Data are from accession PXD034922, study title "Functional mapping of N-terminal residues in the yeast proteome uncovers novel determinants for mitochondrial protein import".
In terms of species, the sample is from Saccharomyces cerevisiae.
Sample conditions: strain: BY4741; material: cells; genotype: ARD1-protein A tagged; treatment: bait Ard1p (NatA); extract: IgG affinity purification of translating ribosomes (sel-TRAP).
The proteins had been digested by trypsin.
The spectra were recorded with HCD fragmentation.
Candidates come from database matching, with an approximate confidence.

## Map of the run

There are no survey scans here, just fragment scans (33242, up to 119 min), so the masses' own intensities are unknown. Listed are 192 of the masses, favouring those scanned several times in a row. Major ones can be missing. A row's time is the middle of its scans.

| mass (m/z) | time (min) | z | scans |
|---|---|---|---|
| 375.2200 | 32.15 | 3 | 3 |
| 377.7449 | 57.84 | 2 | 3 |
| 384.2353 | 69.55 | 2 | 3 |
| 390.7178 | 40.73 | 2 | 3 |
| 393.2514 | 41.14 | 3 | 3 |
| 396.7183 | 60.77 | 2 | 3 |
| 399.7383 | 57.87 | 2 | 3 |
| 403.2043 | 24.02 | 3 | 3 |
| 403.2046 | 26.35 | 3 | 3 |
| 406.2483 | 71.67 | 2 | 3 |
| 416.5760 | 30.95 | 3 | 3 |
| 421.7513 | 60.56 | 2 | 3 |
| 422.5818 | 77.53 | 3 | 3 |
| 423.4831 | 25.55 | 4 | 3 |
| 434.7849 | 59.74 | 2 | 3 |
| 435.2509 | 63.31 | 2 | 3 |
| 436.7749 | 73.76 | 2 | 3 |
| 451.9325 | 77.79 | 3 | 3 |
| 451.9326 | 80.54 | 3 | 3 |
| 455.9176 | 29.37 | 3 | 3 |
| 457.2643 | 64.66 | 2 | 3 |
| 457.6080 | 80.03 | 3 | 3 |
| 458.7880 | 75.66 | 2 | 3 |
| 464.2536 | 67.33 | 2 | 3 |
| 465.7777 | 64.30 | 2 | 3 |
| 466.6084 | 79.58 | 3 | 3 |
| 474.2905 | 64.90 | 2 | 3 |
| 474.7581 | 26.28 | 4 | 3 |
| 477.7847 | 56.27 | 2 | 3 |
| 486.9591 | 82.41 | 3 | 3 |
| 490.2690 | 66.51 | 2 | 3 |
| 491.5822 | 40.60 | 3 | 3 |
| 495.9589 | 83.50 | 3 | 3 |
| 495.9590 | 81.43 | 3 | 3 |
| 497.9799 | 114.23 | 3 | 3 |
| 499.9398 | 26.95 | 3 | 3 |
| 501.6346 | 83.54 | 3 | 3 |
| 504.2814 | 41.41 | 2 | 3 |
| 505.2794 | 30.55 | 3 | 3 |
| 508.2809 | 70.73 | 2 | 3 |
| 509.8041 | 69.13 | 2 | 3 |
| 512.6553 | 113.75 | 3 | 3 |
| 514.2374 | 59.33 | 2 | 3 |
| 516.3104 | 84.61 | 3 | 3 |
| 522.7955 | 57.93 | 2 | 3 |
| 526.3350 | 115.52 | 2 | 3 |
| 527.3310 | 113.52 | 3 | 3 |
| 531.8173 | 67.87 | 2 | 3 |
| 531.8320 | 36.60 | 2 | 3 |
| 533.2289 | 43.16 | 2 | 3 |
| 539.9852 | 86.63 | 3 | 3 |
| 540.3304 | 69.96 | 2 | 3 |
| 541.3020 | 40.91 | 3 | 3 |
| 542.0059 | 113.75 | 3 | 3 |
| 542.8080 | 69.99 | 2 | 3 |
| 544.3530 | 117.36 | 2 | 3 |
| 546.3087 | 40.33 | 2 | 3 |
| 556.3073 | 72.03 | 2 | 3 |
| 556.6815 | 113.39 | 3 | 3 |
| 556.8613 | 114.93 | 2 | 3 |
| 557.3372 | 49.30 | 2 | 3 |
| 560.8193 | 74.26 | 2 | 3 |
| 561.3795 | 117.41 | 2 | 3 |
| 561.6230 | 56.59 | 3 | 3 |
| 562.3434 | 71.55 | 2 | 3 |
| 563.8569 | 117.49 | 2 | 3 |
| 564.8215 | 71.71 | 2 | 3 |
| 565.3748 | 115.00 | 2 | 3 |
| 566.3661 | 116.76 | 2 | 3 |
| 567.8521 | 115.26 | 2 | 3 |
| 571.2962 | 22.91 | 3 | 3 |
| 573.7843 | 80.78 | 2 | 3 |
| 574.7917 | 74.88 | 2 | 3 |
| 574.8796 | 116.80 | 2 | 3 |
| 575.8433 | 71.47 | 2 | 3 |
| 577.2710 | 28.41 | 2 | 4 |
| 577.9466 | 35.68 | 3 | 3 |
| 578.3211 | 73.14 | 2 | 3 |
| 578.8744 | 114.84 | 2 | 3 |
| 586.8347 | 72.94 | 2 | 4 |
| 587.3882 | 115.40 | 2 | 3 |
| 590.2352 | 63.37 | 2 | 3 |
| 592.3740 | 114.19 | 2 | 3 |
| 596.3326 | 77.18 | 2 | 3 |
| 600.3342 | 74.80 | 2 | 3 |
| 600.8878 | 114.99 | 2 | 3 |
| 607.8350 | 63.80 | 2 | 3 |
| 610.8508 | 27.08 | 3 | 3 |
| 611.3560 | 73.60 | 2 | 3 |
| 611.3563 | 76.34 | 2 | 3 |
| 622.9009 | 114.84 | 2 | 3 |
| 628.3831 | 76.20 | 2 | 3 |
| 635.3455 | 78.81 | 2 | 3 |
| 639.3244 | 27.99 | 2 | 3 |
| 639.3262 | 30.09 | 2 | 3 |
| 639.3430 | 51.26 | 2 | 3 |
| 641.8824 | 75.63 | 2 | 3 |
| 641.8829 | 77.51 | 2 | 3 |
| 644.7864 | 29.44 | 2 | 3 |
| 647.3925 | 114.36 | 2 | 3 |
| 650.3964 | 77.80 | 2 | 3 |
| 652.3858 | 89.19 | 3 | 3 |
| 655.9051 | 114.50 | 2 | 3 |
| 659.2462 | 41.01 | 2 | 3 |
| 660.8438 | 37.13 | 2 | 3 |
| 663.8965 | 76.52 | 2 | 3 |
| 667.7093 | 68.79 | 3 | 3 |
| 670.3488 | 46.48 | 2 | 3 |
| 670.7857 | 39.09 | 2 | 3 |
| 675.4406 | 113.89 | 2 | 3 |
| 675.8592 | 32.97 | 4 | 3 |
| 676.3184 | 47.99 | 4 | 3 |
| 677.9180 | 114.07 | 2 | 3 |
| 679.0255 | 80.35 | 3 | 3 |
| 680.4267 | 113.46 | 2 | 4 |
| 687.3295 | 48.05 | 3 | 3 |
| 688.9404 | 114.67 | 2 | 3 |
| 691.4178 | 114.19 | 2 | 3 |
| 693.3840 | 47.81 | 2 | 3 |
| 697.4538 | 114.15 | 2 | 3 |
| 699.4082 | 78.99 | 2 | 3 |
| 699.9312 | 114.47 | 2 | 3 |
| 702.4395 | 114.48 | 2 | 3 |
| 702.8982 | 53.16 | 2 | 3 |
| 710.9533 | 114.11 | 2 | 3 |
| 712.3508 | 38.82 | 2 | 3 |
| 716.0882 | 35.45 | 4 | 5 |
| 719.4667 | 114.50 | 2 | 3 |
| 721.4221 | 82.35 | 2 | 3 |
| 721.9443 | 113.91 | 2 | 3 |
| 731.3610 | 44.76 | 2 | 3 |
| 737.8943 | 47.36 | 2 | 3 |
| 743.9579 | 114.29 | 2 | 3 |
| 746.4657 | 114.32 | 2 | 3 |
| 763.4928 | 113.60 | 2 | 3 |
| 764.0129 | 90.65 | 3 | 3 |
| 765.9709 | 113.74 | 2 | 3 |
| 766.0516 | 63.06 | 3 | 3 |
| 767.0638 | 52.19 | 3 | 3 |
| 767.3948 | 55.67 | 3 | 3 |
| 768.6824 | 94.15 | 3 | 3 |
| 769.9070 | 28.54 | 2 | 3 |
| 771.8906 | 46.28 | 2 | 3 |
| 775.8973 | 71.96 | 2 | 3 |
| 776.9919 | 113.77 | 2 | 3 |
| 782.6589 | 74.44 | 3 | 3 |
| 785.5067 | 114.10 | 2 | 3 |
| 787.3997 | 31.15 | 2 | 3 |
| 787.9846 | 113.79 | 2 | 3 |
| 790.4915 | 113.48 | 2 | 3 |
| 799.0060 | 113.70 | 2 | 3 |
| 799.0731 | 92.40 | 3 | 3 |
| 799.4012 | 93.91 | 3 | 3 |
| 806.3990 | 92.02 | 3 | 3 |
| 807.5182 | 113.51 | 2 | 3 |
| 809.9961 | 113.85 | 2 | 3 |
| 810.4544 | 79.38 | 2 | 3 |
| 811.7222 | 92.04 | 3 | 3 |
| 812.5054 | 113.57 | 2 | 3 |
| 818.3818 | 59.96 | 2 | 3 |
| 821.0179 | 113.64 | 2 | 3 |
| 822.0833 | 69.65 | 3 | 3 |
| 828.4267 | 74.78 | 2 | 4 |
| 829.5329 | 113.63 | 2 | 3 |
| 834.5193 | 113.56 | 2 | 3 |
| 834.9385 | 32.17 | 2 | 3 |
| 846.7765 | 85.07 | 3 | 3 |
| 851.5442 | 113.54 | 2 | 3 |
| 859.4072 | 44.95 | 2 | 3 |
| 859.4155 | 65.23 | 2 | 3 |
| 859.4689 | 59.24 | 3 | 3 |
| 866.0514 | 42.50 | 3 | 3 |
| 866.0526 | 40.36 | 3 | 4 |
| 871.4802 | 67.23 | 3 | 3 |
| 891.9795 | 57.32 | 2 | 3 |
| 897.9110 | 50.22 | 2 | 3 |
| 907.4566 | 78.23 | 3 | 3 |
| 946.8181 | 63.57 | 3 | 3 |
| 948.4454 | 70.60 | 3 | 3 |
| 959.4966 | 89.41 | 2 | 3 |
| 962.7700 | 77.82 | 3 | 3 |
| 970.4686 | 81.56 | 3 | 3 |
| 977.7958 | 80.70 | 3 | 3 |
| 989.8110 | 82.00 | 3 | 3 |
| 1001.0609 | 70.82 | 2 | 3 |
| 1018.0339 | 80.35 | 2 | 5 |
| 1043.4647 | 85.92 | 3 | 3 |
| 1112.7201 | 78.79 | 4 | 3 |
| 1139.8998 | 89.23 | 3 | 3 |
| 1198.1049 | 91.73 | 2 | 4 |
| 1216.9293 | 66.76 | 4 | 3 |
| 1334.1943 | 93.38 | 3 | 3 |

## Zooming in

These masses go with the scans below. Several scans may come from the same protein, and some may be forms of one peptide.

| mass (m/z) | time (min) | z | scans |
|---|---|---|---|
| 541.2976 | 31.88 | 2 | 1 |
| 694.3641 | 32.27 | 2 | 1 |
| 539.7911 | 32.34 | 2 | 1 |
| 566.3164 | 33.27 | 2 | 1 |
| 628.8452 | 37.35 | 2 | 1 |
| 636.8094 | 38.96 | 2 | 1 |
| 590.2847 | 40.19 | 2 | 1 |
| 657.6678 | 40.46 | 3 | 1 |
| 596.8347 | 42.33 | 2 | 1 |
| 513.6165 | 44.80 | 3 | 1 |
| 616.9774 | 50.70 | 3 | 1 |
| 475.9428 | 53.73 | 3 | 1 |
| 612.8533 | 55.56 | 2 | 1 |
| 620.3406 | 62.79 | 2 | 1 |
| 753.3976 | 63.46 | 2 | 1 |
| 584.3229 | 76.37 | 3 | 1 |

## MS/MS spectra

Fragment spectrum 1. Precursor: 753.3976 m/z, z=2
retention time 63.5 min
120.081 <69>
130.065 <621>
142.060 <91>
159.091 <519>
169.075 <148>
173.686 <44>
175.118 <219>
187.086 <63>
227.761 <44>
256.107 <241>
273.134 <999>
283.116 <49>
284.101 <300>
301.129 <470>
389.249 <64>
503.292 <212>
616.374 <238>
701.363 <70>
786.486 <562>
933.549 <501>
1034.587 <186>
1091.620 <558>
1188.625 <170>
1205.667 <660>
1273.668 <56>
What it could be:
1) NWNGTFGLLNTLR (prob. 0.99)
From: Translation machinery-associated protein 16 (TMA16, Q08687)
Matched peaks: 120.08 immonium F, 159.09 immonium W, 175.12 y1, 273.13 a2, 283.12 b2-H2O, 284.10 b2-NH3, 301.13 b2, 389.25 y3, 503.29 y4, 616.37 y5, 786.49 y7, 933.55 y8, 1034.59 y9, 1091.62 y10, 1188.63 y11-NH3, 1205.67 y11

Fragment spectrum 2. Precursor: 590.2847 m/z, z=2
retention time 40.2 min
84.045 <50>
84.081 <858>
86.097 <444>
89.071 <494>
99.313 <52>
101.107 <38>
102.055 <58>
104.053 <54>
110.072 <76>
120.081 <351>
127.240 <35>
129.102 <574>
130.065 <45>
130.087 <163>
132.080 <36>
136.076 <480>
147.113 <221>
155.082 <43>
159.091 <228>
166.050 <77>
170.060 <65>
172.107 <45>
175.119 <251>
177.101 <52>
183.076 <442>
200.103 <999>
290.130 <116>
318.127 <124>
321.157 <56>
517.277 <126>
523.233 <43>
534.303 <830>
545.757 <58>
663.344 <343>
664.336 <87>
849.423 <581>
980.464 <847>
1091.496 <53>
What it could be:
1) AQMWEPVYR (prob. 0.99)
From: NAD-dependent malic enzyme, mitochondrial (MAE1, P36013)
Matched peaks: 84.05 immonium E-H2O, 102.06 immonium E, 104.05 immonium M, 136.08 immonium Y, 159.09 immonium W, 172.11 a2, 175.12 y1, 183.08 b2-NH3, 200.10 b2, 290.13 internal MW-CO, 318.13 internal MW, 321.16 y2-NH3, 517.28 y4-NH3, 534.30 y4, 545.76 y8-H2O++, 663.34 y5, 849.42 y6, 980.46 y7, 1091.50 y8-NH3

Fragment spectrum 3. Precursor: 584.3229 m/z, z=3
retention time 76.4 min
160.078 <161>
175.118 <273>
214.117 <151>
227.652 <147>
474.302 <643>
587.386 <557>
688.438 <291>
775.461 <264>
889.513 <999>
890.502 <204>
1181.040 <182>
What it could be:
1) MTGFVNIVNSTLSVLR (prob. 0.90)
From: U3 small nucleolar RNA-associated protein 20 (UTP20, P35194)
Matched peaks: 175.12 y1, 214.12 internal VN, 474.30 y4, 587.39 y5, 688.44 y6, 775.46 y7, 889.51 y8

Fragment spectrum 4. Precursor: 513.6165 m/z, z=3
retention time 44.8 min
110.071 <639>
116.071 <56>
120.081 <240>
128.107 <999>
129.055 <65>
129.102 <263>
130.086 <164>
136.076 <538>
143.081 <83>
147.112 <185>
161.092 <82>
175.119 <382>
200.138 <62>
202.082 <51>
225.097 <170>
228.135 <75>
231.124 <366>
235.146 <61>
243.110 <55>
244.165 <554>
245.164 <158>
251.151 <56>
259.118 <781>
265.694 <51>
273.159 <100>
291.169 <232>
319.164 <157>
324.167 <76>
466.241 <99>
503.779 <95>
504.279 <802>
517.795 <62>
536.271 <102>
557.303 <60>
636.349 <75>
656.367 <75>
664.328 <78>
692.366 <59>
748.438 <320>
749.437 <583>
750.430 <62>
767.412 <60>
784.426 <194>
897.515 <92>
What it could be: no peptide assigned

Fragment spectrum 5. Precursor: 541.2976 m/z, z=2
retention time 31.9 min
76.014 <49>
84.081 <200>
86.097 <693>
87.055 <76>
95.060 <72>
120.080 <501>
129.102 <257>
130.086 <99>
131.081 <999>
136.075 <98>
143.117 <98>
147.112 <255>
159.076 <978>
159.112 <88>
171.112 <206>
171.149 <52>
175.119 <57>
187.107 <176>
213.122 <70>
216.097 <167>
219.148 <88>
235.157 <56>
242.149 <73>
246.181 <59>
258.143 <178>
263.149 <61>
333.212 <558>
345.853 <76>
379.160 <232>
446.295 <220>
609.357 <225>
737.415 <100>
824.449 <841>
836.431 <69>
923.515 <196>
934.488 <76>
What it could be:
1) SAVSQYISVK (prob. 0.99)
From: Translation machinery-associated protein 64 (TMA64, Q04600)
Matched peaks: 84.08 immonium K-NH3, 86.10 immonium L/I, 129.10 y1-H2O, 130.09 y1-NH3, 131.08 a2, 136.08 immonium Y, 143.12 internal AV-CO, 147.11 y1, 159.08 b2, 159.11 internal VS-CO, 171.11 internal AV, 187.11 internal VS, 216.10 internal SQ, 246.18 y2, 258.14 b3, 333.21 y3, 379.16 internal SQY, 446.30 y4, 609.36 y5, 737.42 y6, 824.45 y7, 923.52 y8

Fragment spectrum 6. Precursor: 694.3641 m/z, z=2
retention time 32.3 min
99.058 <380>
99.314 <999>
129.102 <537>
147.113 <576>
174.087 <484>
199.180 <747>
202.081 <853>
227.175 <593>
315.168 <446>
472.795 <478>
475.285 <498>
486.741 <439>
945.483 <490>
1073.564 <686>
What it could be:
1) NSLQQNIDSQLK (prob. 0.90)
From: Aspartate aminotransferase, mitochondrial (AAT1, Q01802)
Matched peaks: 129.10 y1-H2O, 147.11 y1, 174.09 a2, 202.08 b2, 315.17 b3, 475.29 y4, 945.48 y8, 1073.56 y9

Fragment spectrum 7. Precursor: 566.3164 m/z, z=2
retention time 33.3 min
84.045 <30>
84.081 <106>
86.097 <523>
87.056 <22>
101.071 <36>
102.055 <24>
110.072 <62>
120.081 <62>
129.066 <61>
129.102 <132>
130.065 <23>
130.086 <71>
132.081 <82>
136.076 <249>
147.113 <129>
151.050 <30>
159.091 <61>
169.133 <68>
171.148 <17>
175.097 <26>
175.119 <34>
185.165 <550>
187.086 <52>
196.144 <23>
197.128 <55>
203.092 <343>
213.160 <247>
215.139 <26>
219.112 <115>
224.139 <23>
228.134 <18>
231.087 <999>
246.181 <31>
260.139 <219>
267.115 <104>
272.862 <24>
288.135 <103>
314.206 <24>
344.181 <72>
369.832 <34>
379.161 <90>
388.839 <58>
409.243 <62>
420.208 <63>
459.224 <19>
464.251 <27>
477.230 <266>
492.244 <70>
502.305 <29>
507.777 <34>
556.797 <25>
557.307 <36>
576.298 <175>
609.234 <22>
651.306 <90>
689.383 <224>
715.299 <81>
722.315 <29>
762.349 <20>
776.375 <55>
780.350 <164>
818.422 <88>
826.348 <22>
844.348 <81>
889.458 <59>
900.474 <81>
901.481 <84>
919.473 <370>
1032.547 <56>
What it could be:
1) VLTELVGTGDK (prob. 0.99)
From: Nonsense-mediated mRNA decay protein 3 (UPF3, P48412)
Matched peaks: 84.05 immonium E-H2O, 84.08 immonium K-NH3, 86.10 immonium L/I, 102.06 immonium E, 129.10 y1-H2O, 130.09 y1-NH3, 147.11 y1, 185.17 a2, 213.16 b2, 314.21 b3, 344.18 internal LTE, 420.21 y4, 459.22 y5-H2O, 477.23 y5, 507.78 y10-H2O++, 557.31 precursor-H2O++, 576.30 y6, 689.38 y7, 818.42 y8, 919.47 y9, 1032.55 y10

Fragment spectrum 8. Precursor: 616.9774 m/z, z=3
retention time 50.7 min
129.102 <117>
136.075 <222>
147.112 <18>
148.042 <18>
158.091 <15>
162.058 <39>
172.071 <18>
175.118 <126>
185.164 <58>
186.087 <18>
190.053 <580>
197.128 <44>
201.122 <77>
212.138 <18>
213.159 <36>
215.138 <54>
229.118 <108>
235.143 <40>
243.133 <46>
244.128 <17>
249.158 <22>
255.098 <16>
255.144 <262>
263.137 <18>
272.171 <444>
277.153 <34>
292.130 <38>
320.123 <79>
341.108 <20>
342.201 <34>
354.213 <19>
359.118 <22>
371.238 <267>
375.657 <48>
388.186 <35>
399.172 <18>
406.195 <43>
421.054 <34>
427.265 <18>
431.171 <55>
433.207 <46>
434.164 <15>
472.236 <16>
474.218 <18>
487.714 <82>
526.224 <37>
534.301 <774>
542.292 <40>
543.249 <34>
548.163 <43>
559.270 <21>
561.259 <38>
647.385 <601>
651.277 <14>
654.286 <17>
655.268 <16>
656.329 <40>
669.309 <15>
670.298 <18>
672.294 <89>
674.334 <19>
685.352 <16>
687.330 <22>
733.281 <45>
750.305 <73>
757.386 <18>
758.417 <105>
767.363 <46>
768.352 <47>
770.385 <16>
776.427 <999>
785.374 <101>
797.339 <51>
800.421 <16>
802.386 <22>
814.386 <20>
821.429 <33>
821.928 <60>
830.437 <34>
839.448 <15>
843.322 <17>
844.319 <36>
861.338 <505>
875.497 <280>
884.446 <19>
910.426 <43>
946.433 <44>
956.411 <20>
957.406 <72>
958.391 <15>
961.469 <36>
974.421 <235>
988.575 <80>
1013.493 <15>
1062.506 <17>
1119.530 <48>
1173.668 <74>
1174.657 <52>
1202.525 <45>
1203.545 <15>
What it could be:
1) (ac)-M(ox)ENDKGQLVELYVPR (prob. 0.99)
From: Small ribosomal subunit protein eS21A (RPS21A, P0C0V8) (or a close relative)
Matched peaks: 136.08 immonium Y, 158.09 y1-NH3, 162.06 a1, 175.12 y1, 185.16 internal LV-CO, 186.09 internal GQ, 190.05 b1, 197.13 internal VP, 201.12 internal VE-CO, 213.16 internal LV, 215.14 internal EL-CO, 229.12 internal VE, 235.14 internal YV-CO, 243.13 internal EL, 244.13 internal DK, 249.16 internal LY-CO, 255.10 b2-CH4SO, 255.14 y2-NH3, 263.14 internal YV, 272.17 y2, 277.15 internal LY, 341.11 internal END-H2O, 342.20 internal LVE, 354.21 y3-NH3, 359.12 internal END, 371.24 y3, 388.19 internal ELY-H2O, 406.20 internal ELY, 427.27 internal KGQL, 431.17 b7++, 487.71 b8++, 534.30 y4, 548.16 b4, 647.39 y5, 733.28 b6, 758.42 y6-H2O, 776.43 y6, 797.34 b7-CH4SO, 821.43 y14-H2O++, 821.93 y14-NH3++, 830.44 y14++, 843.32 b7-H2O, 844.32 b7-NH3, 861.34 b7, 875.50 y7, 910.43 b8-CH4SO, 946.43 a8, 956.41 b8-H2O, 974.42 b8, 988.58 y8, 1173.67 y10, 1202.53 b10

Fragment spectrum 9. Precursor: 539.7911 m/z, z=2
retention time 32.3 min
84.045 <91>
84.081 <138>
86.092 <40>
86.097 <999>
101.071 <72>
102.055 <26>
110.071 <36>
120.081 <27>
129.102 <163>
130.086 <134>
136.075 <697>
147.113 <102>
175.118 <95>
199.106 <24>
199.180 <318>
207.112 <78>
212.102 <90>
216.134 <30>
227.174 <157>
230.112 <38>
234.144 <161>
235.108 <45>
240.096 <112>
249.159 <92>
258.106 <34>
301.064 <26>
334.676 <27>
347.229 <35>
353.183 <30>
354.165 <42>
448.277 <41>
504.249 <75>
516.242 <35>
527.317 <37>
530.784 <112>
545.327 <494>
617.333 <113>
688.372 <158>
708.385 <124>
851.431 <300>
What it could be:
1) QELYPTLSK (prob. 0.99)
From: U3 small nucleolar RNA-associated protein 20 (UTP20, P35194)
Matched peaks: 84.05 immonium E-H2O, 84.08 immonium K-NH3, 86.10 immonium L/I, 101.07 a1, 102.06 immonium E, 129.10 y1-H2O, 130.09 y1-NH3, 136.08 immonium Y, 147.11 y1, 199.11 internal PT, 216.13 y2-H2O, 230.11 a2, 234.14 y2, 240.10 b2-H2O, 258.11 b2, 347.23 y3, 353.18 b3-H2O, 354.17 b3-NH3, 448.28 y4, 516.24 b4-H2O, 527.32 y5-H2O, 530.78 precursor-H2O++, 545.33 y5, 708.39 y6

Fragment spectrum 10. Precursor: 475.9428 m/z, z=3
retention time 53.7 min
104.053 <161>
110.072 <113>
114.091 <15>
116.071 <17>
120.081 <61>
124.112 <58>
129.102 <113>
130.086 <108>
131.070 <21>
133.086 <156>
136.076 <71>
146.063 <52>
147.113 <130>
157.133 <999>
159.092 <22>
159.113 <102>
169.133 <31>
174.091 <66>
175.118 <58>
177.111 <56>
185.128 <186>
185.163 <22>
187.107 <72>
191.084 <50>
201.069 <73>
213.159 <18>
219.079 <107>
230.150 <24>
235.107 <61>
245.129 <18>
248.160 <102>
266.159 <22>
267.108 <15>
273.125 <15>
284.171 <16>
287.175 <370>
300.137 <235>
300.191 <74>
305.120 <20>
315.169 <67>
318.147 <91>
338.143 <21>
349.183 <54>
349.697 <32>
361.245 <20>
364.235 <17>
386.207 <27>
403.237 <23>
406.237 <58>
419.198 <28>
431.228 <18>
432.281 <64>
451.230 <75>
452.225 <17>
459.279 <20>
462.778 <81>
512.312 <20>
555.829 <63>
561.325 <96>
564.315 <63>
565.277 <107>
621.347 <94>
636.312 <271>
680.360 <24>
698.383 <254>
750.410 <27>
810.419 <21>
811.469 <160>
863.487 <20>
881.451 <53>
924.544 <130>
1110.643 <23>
What it could be:
1) AIMSVLLHEALTK (prob. 0.99)
From: U3 small nucleolar RNA-associated protein 20 (UTP20, P35194)
Matched peaks: 104.05 immonium M, 110.07 immonium H, 116.07 y2-NH3++, 129.10 y1-H2O, 130.09 y1-NH3, 147.11 y1, 157.13 a2, 159.11 internal SV-CO, 185.13 b2, 185.16 internal VL-CO, 187.11 internal SV, 191.08 internal MS-CO, 201.07 internal MS-H2O, 213.16 internal VL, 219.08 internal MS, 230.15 y2-H2O, 245.13 internal IM, 248.16 y2, 267.11 internal HE, 300.14 internal MSV-H2O, 300.19 internal SVL, 318.15 internal MSV, 338.14 internal HEA, 349.70 y6++, 361.25 y3, 364.24 internal LLH, 406.24 y7++, 432.28 y4, 451.23 internal LHEA, 462.78 y8++, 512.31 y9++, 555.83 y10++, 561.33 y5, 621.35 y11++, 698.38 y6, 811.47 y7, 924.54 y8, 1110.64 y10

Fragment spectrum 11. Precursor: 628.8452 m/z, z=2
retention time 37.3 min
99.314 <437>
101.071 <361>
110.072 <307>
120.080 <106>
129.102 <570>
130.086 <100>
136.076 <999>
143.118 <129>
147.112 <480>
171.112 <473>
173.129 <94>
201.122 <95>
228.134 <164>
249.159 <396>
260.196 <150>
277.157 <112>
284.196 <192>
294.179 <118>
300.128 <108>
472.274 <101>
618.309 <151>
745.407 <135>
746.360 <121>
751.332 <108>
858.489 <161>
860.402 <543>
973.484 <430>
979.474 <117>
What it could be:
1) IGILNQDQDLK (prob. 0.99)
From: Structural maintenance of chromosomes protein 5 (SMC5, Q08204)
Matched peaks: 101.07 immonium Q, 129.10 y1-H2O, 130.09 y1-NH3, 143.12 a2, 147.11 y1, 171.11 b2, 260.20 y2, 284.20 b3, 618.31 y5, 746.36 y6, 860.40 y7, 973.48 y8, 979.47 b9-H2O

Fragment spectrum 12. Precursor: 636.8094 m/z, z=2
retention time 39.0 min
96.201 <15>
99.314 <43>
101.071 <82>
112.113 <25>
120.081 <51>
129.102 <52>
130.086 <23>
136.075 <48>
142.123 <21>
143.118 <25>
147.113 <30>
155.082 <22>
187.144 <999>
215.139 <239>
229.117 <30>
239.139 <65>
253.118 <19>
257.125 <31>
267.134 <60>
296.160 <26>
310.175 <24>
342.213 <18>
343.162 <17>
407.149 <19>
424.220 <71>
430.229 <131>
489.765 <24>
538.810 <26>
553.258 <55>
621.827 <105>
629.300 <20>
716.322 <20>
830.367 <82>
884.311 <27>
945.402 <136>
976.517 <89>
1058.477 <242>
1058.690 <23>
What it could be:
1) TILDNYENYK (prob. 0.99)
From: U3 small nucleolar RNA-associated protein 20 (UTP20, P35194)
Matched peaks: 129.10 y1-H2O, 130.09 y1-NH3, 136.08 immonium Y, 147.11 y1, 187.14 a2, 215.14 b2, 229.12 internal LD, 310.18 y2, 343.16 internal LDN, 424.22 y3, 553.26 y4, 716.32 y5, 830.37 y6, 945.40 y7, 1058.48 y8

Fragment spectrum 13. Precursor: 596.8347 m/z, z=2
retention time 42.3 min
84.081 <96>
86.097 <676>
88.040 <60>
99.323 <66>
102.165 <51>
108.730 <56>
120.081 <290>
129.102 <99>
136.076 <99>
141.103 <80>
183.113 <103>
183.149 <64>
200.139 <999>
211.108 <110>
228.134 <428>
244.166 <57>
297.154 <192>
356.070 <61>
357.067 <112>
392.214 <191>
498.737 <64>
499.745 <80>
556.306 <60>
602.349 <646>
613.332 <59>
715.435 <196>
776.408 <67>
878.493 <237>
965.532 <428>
What it could be:
1) NLSYLPITGSK (prob. 0.99)
From: Aspartate aminotransferase, mitochondrial (AAT1, Q01802)
Matched peaks: 84.08 immonium K-NH3, 86.10 immonium L/I, 129.10 y1-H2O, 136.08 immonium Y, 200.14 a2, 211.11 b2-NH3, 228.13 b2, 297.15 b3-H2O, 392.21 y4, 602.35 y6, 715.44 y7, 878.49 y8, 965.53 y9

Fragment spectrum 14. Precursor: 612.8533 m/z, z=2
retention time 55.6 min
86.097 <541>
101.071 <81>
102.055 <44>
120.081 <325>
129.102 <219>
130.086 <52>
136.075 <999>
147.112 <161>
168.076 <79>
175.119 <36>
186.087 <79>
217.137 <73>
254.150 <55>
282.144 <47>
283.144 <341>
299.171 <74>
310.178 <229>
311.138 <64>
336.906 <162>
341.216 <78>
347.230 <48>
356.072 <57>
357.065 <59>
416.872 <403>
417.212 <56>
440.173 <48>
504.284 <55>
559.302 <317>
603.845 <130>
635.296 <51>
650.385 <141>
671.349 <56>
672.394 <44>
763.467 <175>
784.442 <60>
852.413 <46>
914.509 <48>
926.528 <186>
What it could be:
1) QGIYLNLLYK (prob. 0.99)
From: Ribosome biogenesis protein MAK21 (MAK21, Q12176)
Matched peaks: 86.10 immonium L/I, 101.07 a1, 129.10 y1-H2O, 130.09 y1-NH3, 136.08 immonium Y, 147.11 y1, 168.08 b2-H2O, 186.09 b2, 282.14 b3-NH3, 299.17 b3, 310.18 y2, 341.22 internal LNL, 504.28 internal IYLN, 603.85 precursor-H2O++, 650.39 y5, 671.35 b6-H2O, 763.47 y6, 784.44 b7-H2O, 926.53 y7

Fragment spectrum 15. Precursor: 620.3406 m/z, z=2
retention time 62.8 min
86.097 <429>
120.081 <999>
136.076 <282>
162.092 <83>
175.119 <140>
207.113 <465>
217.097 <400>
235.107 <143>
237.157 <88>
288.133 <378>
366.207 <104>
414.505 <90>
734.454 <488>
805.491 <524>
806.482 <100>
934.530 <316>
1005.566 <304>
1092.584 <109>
What it could be:
1) FSAEALSFLVR (prob. 0.99)
From: U3 small nucleolar RNA-associated protein 20 (UTP20, P35194)
Matched peaks: 86.10 immonium L/I, 120.08 immonium F, 175.12 y1, 207.11 a2, 217.10 b2-H2O, 235.11 b2, 288.13 b3-H2O, 734.45 y6, 805.49 y7, 934.53 y8, 1005.57 y9

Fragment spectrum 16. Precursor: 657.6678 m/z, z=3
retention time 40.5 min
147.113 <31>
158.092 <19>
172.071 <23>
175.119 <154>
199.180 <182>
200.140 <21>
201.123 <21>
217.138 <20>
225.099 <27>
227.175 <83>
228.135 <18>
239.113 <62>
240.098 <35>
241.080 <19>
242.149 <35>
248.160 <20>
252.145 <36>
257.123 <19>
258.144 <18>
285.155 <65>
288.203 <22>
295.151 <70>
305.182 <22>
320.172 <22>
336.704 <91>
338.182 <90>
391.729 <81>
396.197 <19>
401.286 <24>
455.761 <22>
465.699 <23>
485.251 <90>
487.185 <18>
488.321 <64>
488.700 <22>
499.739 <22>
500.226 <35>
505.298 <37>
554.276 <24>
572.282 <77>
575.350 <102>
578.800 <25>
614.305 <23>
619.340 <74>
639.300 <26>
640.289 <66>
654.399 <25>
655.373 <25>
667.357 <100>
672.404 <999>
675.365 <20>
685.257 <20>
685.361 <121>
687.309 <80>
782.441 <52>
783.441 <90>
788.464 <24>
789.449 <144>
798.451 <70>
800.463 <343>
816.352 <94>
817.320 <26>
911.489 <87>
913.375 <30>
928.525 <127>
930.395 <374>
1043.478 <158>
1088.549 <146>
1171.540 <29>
What it could be:
1) ISHFSDENLQQPSSLLR (prob. 0.99)
From: U3 small nucleolar RNA-associated protein 20 (UTP20, P35194)
Matched peaks: 158.09 y1-NH3, 175.12 y1, 199.18 internal LL-CO, 200.14 internal NL-CO, 201.12 b2, 225.10 internal SH, 227.18 internal LL, 228.14 internal NL, 242.15 internal LQ, 257.12 internal QQ, 288.20 y2, 320.17 b3-H2O, 336.70 y6++, 338.18 b3, 391.73 y7-H2O++, 401.29 y3, 455.76 y8-H2O++, 465.70 b8++, 485.25 b4, 488.32 y4, 554.28 b5-H2O, 572.28 b5, 575.35 y5, 654.40 y6-H2O, 655.37 y6-NH3, 672.40 y6, 687.31 b6, 783.44 y7-NH3, 800.46 y7, 816.35 b7, 911.49 y8-NH3, 913.38 b8-NH3, 928.53 y8, 930.40 b8, 1043.48 b9, 1171.54 b10

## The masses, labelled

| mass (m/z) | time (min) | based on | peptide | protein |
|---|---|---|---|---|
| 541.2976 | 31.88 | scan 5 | SAVSQYISVK | TMA64 |
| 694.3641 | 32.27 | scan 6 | NSLQQNIDSQLK | AAT1 |
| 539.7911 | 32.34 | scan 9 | QELYPTLSK | UTP20 |
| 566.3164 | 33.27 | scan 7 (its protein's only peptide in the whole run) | VLTELVGTGDK | UPF3 (rests on one peptide) |
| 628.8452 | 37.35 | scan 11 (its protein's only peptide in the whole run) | IGILNQDQDLK | SMC5 (rests on one peptide) |
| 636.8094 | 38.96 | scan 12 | TILDNYENYK | UTP20 |
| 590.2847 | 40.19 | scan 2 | AQMWEPVYR | MAE1 |
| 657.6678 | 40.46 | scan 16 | ISHFSDENLQQPSSLLR | UTP20 |
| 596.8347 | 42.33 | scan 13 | NLSYLPITGSK | AAT1 |
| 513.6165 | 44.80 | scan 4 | unknown | - |
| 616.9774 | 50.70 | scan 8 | (ac)-M(ox)ENDKGQLVELYVPR | RPS21A (or a close relative) |
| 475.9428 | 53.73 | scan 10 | AIMSVLLHEALTK | UTP20 |
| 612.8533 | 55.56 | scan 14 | QGIYLNLLYK | MAK21 |
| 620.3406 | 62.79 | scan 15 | FSAEALSFLVR | UTP20 |
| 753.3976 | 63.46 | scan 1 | NWNGTFGLLNTLR | TMA16 |
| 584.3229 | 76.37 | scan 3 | MTGFVNIVNSTLSVLR | UTP20 |

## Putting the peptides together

- Scans 3, 9, 10, 12, 15 and 16: 6 peptides of U3 small nucleolar RNA-associated protein 20 (UTP20, P35194). These scans cover residues 191-201, 253-265, 540-549, 997-1012, 1091-1107 and 1588-1596 of its 2493 residues.
- Scans 6 and 13: 2 peptides of Aspartate aminotransferase, mitochondrial (AAT1, Q01802). These scans cover residues 83-93 and 318-329 of its 451 residues.